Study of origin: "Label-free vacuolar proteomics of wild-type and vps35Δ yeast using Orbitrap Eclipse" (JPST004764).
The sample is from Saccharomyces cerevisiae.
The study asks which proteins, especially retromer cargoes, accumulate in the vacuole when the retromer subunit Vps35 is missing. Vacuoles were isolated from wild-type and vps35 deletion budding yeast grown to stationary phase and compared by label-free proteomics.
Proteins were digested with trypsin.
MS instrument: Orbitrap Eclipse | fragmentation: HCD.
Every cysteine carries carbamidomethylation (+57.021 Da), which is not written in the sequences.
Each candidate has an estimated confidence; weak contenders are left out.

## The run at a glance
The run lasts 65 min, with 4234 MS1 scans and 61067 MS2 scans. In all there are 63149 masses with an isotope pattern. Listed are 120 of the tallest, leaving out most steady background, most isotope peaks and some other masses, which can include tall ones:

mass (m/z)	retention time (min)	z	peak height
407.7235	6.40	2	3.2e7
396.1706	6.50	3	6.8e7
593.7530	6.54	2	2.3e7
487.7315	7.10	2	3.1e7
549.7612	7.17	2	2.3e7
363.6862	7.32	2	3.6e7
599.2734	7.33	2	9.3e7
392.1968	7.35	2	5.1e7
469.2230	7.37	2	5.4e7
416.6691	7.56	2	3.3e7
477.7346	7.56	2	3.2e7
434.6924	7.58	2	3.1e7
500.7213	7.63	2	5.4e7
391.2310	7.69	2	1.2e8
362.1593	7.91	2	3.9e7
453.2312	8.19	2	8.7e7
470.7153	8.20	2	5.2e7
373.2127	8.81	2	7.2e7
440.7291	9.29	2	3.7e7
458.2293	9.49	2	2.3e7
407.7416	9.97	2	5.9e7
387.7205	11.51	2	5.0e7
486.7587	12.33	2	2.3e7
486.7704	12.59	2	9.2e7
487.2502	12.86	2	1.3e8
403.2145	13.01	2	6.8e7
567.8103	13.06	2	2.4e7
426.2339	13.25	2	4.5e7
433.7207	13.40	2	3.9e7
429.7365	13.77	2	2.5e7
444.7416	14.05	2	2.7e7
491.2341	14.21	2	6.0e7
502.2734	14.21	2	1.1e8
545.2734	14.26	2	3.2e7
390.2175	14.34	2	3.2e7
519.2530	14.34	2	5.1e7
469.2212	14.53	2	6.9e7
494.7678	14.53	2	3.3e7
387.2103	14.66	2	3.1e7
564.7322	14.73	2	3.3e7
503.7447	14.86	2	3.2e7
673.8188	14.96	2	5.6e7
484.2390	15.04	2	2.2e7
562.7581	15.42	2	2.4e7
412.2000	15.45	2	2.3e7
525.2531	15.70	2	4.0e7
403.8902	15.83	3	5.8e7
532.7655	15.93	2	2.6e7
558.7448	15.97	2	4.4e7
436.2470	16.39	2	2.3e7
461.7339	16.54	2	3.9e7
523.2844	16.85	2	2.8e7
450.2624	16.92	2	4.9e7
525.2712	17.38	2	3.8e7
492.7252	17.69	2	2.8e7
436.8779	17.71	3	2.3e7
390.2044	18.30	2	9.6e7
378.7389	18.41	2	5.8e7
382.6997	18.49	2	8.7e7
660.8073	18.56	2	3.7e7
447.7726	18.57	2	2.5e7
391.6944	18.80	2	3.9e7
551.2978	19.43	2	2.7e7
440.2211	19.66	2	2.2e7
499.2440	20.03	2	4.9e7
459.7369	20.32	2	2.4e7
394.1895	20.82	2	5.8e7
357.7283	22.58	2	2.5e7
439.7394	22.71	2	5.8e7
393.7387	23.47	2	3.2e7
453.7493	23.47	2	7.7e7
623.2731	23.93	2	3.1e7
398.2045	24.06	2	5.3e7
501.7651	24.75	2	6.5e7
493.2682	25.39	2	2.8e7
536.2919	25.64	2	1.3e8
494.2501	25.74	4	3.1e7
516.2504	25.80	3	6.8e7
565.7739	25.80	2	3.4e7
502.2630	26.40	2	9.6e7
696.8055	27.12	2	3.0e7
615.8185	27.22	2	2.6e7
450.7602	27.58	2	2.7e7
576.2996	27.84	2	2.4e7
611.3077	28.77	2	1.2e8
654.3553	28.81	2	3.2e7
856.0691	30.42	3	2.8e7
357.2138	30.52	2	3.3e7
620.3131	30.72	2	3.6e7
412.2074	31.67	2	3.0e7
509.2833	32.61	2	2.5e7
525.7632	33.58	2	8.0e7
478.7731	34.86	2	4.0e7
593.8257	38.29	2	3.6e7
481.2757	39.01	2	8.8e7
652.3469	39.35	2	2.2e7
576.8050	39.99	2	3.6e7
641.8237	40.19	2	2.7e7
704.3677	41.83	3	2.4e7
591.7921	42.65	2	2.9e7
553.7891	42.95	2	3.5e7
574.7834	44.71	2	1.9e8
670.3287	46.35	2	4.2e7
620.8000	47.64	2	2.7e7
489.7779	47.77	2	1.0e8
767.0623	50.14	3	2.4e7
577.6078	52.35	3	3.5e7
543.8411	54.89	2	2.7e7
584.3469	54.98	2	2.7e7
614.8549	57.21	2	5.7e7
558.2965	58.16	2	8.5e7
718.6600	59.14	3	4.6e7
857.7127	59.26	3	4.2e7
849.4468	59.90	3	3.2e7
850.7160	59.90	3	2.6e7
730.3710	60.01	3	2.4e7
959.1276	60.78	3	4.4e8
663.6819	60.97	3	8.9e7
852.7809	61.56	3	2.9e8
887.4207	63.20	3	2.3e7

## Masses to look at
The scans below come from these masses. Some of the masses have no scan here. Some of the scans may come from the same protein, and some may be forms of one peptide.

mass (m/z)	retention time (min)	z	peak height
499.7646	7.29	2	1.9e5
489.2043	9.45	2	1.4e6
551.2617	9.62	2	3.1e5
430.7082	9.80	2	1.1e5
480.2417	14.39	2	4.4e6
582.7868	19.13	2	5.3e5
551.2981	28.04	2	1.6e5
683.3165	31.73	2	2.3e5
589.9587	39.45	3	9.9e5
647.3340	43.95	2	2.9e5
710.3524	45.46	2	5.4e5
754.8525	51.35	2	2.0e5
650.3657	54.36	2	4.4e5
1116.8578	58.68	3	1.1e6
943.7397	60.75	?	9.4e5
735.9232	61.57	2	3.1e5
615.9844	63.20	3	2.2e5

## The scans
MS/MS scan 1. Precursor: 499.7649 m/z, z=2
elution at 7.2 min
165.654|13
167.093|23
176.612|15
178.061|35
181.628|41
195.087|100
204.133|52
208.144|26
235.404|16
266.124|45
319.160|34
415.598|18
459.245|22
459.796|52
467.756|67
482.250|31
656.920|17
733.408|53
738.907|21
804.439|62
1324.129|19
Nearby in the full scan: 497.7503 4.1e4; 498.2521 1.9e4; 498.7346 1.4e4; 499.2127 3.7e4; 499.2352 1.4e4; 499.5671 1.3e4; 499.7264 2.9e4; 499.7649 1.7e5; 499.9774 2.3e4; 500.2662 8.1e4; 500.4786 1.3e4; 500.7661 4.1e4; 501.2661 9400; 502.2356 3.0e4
Suggested sequence: GHATTVIDGK (leaning, 80%); else another sequence or form (doubtful, 20%)
Explained peaks:
167.093 a2
195.087 b2
204.133 y2
266.124 b3
319.160 y3
733.408 y7
804.439 y8

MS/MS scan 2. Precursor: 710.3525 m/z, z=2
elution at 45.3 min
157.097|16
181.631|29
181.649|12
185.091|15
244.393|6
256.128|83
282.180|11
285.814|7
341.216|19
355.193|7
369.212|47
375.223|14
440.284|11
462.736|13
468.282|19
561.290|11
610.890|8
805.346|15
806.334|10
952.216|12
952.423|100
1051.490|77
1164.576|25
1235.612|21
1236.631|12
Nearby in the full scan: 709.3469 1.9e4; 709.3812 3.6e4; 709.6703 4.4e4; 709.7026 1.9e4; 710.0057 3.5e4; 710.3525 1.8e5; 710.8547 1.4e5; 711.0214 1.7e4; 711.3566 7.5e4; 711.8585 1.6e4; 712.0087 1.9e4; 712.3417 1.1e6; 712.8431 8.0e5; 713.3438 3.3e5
Suggested sequence: SPALVFEDADLDK (confident, 99%)
Explained peaks:
157.097 a2
185.091 b2
256.128 b3
282.180 internal PAL
341.216 a4
369.212 b4
375.223 y3
440.284 a5
468.282 b5
561.290 y5
952.423 y8
1051.490 y9
1164.576 y10
1235.612 y11

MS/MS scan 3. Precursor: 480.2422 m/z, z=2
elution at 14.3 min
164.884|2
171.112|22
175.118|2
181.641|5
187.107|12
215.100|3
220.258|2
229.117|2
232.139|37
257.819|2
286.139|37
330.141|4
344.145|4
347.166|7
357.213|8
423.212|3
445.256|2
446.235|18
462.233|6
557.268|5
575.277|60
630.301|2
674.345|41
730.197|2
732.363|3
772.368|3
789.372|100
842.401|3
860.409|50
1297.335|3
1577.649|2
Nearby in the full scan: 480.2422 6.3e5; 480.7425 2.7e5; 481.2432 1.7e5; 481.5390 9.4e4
Suggested sequence: VADVEVDGR (confident, 99%)
Explained peaks:
171.112 b2
175.118 y1
229.117 internal VE
232.139 y2
286.139 b3
330.141 y3-NH3
344.145 internal DVE
347.166 y3
446.235 y4
557.268 y5-H2O
575.277 y5
674.345 y6
789.372 y7
842.401 y8-H2O
860.409 y8

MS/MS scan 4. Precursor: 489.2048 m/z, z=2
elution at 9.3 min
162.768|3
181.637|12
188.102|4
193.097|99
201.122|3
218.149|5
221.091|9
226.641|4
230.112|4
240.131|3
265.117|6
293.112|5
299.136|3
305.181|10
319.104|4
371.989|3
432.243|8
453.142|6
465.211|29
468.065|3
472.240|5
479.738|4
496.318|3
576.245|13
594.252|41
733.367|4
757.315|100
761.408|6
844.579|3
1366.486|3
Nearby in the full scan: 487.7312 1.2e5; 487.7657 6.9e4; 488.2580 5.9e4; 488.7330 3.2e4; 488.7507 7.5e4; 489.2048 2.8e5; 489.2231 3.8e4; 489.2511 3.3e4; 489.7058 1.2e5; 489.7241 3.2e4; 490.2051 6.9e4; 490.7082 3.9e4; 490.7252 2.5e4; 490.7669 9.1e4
Suggested sequence: GYYECSAK (confident, 99%)
Explained peaks:
193.097 a2
201.122 y2-NH3
218.149 y2
221.091 b2
265.117 internal YE-CO
293.112 internal YE
305.181 y3
319.104 internal CSA
453.142 internal YEC
465.211 y4
576.245 y5-H2O
594.252 y5
757.315 y6

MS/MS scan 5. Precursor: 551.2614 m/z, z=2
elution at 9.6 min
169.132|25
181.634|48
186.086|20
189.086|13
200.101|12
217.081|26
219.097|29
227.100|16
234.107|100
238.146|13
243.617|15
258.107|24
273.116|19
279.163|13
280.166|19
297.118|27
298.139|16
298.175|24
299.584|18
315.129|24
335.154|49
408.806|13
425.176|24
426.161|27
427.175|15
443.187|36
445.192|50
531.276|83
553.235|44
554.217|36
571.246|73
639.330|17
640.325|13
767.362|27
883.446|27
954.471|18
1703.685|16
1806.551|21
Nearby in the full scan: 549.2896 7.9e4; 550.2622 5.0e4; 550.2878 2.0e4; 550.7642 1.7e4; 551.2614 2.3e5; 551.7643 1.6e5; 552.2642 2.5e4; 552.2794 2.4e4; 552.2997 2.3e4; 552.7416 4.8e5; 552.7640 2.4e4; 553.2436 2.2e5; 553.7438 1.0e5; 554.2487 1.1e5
Suggested sequence: QEGQQPVTSQ (confident, 99%)
Explained peaks:
186.086 internal GQ
189.086 internal TS
217.081 y2-NH3
234.107 y2
258.107 b2
280.166 internal PVT-H2O
297.118 b3-H2O
298.175 internal PVT
315.129 b3
335.154 y3
425.176 b4-H2O
426.161 b4-NH3
443.187 b4
531.276 y5
553.235 b5-H2O
554.217 b5-NH3
571.246 b5
767.362 b7

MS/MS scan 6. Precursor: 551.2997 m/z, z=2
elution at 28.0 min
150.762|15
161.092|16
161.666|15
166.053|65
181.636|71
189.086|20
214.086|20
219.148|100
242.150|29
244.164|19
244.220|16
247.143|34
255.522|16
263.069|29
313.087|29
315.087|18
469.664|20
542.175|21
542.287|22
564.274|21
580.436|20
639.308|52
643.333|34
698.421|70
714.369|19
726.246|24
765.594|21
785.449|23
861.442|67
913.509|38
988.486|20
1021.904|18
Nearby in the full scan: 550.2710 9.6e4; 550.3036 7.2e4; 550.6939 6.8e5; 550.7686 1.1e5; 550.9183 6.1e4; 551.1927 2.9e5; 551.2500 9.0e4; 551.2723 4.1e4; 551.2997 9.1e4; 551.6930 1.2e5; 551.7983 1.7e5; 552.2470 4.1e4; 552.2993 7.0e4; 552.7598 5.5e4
Suggested sequence: STGASPPIFPK (fairly confident, 85%); else another sequence or form (doubtful, 15%)
Explained peaks:
161.092 a2
189.086 b2
244.164 y2
542.287 precursor-H2O++
698.421 y6
785.449 y7
913.509 y9

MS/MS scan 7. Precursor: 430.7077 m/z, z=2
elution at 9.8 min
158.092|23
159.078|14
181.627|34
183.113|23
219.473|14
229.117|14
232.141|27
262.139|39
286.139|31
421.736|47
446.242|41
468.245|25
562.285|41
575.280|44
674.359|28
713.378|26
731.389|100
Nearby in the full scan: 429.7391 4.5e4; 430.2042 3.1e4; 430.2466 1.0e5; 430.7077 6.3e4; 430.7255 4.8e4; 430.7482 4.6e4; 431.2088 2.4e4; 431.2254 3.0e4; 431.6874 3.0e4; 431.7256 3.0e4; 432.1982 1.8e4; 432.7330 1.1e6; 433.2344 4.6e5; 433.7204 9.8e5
Against scan 3, the neutral mass is about 99.07 Da lighter. Recurring here: scan 3's y2, y4, y5 and y6.
Suggested sequence: ADVEVDGR (confident, 99%)
Explained peaks:
158.092 y1-NH3
159.078 a2
232.141 y2
286.139 b3
446.242 y4
575.280 y5
674.359 y6

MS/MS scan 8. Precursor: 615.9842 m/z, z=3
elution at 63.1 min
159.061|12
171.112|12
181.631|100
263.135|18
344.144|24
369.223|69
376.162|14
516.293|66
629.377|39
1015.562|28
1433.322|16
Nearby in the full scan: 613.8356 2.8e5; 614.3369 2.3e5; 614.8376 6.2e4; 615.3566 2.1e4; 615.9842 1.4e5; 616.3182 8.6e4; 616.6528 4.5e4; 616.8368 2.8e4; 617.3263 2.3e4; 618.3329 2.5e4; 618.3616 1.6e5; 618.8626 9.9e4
Suggested sequence: DDLITCLTGEVIFPPR (fairly confident, 90%)
Explained peaks:
344.144 b3
369.223 y3
516.293 y4
629.377 y5
1015.562 y9

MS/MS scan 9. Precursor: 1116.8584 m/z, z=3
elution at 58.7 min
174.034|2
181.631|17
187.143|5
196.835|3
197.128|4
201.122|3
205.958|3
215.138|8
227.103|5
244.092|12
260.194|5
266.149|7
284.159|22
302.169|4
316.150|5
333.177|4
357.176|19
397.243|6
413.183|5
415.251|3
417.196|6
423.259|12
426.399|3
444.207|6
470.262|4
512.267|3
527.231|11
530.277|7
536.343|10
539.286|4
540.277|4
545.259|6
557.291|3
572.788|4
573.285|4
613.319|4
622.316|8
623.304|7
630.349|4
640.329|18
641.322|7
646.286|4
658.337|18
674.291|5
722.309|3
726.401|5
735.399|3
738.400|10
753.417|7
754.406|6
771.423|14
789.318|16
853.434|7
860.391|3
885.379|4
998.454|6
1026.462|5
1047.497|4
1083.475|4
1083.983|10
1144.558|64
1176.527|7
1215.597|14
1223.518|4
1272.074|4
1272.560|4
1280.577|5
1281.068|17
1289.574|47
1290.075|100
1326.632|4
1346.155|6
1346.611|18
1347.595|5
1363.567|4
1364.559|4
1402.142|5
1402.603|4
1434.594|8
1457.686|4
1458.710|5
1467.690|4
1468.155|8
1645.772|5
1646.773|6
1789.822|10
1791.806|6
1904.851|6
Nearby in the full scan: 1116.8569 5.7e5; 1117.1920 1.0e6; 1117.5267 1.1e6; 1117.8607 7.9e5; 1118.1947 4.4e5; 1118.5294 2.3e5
Suggested sequence: ITSIDQLPEWNFDGSSTNQAPGHDSDIYLK (confident, 99%)
Explained peaks:
187.143 a2
197.128 b2-H2O
201.122 internal SI
215.138 b2
227.103 internal PE
244.092 internal DQ
260.194 y2
284.159 b3-H2O
302.169 b3
316.150 internal SID
357.176 internal IDQ
397.243 b4-H2O
413.183 internal PEW
415.251 b4
417.196 internal TSID
423.259 y3
444.207 internal SIDQ
470.262 internal IDQL
512.267 b5-H2O
530.277 b5
536.343 y4
572.788 y10++
573.285 y10++ 13C
640.329 b6-H2O
641.322 b6-NH3
658.337 b6
674.291 internal PEWNF
738.400 y6
753.417 b7-H2O
754.406 b7-NH3
771.423 b7
789.318 internal PEWNFD
853.434 y7
1026.462 y19++
1047.497 y9
1083.475 y20++
1144.558 y10
1176.527 y21++
1215.597 y11
1280.577 y23-H2O++
1281.068 y23-NH3++
1289.574 y23++
1290.075 y23++ 13C
1326.632 y12-NH3
1457.686 y13
1645.772 y15
1646.773 y15 13C
1789.822 y17
1904.851 y18

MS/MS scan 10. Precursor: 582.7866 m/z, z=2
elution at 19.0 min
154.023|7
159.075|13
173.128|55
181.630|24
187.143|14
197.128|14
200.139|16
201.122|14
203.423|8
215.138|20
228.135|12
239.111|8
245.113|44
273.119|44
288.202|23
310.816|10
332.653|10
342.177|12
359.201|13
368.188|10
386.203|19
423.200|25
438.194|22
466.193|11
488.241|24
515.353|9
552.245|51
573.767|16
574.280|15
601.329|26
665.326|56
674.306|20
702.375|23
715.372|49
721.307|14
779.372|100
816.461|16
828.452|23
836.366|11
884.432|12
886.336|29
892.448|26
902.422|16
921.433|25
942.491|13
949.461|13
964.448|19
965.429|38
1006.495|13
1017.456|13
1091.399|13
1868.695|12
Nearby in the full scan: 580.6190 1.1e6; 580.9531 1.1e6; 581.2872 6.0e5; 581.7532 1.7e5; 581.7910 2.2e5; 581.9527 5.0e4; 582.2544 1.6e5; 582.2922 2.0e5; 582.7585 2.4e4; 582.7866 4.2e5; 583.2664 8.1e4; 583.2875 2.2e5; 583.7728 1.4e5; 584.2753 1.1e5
Suggested sequence: SANLNLETM[Oxidation]R (confident, 99%)
Explained peaks:
159.075 b2
273.119 b3
342.177 internal NLN
359.201 y3-CH4SO
368.188 b4-H2O
386.203 b4
423.200 y3
488.241 y4-CH4SO
552.245 y4
574.280 precursor-NH3++
601.329 y5-CH4SO
665.326 y5
715.372 y6-CH4SO
779.372 y6
828.452 y7-CH4SO
892.448 y7
942.491 y8-CH4SO
1006.495 y8

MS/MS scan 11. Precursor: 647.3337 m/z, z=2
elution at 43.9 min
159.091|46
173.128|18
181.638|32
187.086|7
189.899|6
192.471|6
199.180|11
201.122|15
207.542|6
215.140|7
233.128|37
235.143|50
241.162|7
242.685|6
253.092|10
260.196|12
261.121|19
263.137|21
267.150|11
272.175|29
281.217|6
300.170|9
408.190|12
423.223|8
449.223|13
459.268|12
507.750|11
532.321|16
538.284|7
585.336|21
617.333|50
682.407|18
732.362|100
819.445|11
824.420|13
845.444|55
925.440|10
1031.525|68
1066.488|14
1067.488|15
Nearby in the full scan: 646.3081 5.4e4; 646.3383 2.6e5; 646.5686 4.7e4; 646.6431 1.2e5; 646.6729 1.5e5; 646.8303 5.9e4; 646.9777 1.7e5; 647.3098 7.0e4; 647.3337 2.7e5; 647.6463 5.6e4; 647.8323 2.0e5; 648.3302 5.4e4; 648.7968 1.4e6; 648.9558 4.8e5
Suggested sequence: YVWIDGTGNLR (confident, 98%)
Explained peaks:
159.091 W immonium
235.143 a2
263.137 b2
300.170 y6-H2O++
423.223 y8++
449.223 b3
459.268 y4
507.750 y9-NH3++
617.333 y6
732.362 y7
845.444 y8
1031.525 y9

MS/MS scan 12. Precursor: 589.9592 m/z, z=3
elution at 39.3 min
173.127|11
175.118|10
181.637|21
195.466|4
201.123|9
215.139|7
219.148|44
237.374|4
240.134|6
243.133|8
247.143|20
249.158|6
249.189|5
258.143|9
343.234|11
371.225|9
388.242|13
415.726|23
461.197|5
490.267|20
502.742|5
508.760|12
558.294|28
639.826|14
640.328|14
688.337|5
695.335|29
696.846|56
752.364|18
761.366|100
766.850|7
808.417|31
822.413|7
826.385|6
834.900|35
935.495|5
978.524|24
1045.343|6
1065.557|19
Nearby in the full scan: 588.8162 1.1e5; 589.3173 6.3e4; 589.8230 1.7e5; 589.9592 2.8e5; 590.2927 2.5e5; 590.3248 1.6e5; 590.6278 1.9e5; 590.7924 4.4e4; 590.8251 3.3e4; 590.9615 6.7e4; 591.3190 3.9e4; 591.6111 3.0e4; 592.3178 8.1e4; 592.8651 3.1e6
Suggested sequence: VFENYVADVEVDGRR (confident, 99%)
Explained peaks:
175.118 y1
219.148 a2
243.133 y4-H2O++
247.143 b2
388.242 y3
415.726 y7++
508.760 y9++
558.294 y10++
639.826 y11++
640.328 y11++ 13C
688.337 y12-NH3++
696.846 y12++
752.364 b6
761.366 y13++
826.385 y14-NH3++
834.900 y14++

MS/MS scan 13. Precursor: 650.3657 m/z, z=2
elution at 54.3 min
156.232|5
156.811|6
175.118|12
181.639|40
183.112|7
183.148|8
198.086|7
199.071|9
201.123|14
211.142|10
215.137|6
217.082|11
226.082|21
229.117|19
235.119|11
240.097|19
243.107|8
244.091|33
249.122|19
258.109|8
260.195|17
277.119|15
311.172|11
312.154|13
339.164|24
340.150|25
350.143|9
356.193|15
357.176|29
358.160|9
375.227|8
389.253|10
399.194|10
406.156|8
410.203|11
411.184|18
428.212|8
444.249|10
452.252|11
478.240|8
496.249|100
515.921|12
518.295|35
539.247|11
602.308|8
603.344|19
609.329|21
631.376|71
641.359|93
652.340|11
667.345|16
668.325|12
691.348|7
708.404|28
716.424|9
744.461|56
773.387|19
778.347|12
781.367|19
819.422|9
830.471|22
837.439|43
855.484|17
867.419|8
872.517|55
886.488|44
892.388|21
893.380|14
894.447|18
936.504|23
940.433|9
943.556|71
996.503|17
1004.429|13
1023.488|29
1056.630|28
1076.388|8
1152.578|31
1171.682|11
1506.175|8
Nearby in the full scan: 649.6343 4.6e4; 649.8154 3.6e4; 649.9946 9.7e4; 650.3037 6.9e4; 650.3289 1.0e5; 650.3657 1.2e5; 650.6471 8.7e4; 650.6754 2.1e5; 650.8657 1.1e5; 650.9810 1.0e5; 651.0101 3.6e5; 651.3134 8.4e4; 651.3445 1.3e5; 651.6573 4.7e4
Suggested sequence: QDLAQIIELTR (confident, 99%)
Explained peaks:
175.118 y1
201.123 internal DL-CO
215.137 internal LT
226.082 b2-H2O
229.117 internal DL
244.091 b2
339.164 b3-H2O
340.150 b3-NH3
357.176 b3
389.253 y3
410.203 b4-H2O
411.184 b4-NH3
428.212 b4
518.295 y4
539.247 b5-NH3
631.376 y5
641.359 precursor-H2O++
744.461 y6
855.484 y7-NH3
872.517 y7
894.447 b8-NH3
943.556 y8
1056.630 y9

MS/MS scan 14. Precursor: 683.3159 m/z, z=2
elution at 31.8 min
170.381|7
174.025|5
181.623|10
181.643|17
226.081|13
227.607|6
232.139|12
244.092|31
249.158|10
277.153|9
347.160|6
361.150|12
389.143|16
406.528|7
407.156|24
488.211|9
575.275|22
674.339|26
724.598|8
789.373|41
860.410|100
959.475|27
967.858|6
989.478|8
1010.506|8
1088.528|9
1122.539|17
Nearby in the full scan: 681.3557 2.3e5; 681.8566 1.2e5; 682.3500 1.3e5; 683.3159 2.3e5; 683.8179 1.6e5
Against scan 3, the neutral mass is about 406.15 Da heavier. Shared peaks include that scan's y2, y5, y6, y7 and y8.
Suggested sequence: ENYVADVEVDGR (confident, 99%)
Explained peaks:
226.081 b2-H2O
232.139 y2
244.092 b2
389.143 b3-H2O
407.156 b3
488.211 b4-H2O
575.275 y5
674.339 y6
789.373 y7
860.410 y8
959.475 y9
1122.539 y10

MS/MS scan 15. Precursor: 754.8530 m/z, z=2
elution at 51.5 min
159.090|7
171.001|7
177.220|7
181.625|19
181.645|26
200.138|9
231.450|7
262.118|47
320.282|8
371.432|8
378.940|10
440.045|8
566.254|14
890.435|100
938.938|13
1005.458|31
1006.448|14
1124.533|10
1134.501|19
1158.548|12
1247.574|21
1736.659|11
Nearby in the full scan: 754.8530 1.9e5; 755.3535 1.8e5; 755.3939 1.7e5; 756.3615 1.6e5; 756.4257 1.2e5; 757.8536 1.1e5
Suggested sequence: FNLEDPNIDFER (fairly confident, 90%)
Explained peaks:
262.118 b2
566.254 y4
890.435 y7
1005.458 y8
1134.501 y9
1247.574 y10

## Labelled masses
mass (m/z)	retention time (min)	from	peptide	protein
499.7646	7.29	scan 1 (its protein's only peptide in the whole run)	GHATTVIDGK (uncertain)	YHI9, if the peptide is right (rests on one peptide)
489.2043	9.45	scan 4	GYYECSAK	RHO1
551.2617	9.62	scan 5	QEGQQPVTSQ	RHO1
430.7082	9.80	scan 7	ADVEVDGR	RHO1
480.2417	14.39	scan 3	VADVEVDGR	RHO1
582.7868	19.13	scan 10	SANLNLETM[Oxidation]R	SNF7
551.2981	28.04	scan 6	STGASPPIFPK	YIL108W
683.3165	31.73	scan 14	ENYVADVEVDGR	RHO1
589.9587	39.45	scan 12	VFENYVADVEVDGRR	RHO1
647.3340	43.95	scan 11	YVWIDGTGNLR	GLN1
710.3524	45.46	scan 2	SPALVFEDADLDK	ALD3 (or a close relative)
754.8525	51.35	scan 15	FNLEDPNIDFER	TIM11
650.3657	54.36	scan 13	QDLAQIIELTR	ALD3
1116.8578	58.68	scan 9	ITSIDQLPEWNFDGSSTNQAPGHDSDIYLK	GLN1
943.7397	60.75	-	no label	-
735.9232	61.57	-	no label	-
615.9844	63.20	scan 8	DDLITCLTGEVIFPPR	NPC2

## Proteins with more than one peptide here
- Scans 2 and 13: 2 peptides of Aldehyde dehydrogenase [NAD(P)+] 2 (ALD3, P54114). These scans cover residues 119-129 and 273-285 of its 506 residues. 1 of the peptides could also come from a close relative.
- Scans 3, 4, 5, 7, 12 and 14: 6 peptides of GTP-binding protein RHO1 (RHO1, P06780). These scans cover residues 43-57, 138-147 and 160-167 of its 209 residues.
- Scans 9 and 11: 2 peptides of Glutamine synthetase (GLN1, P32288). These scans cover residues 28-38 and 48-77 of its 370 residues.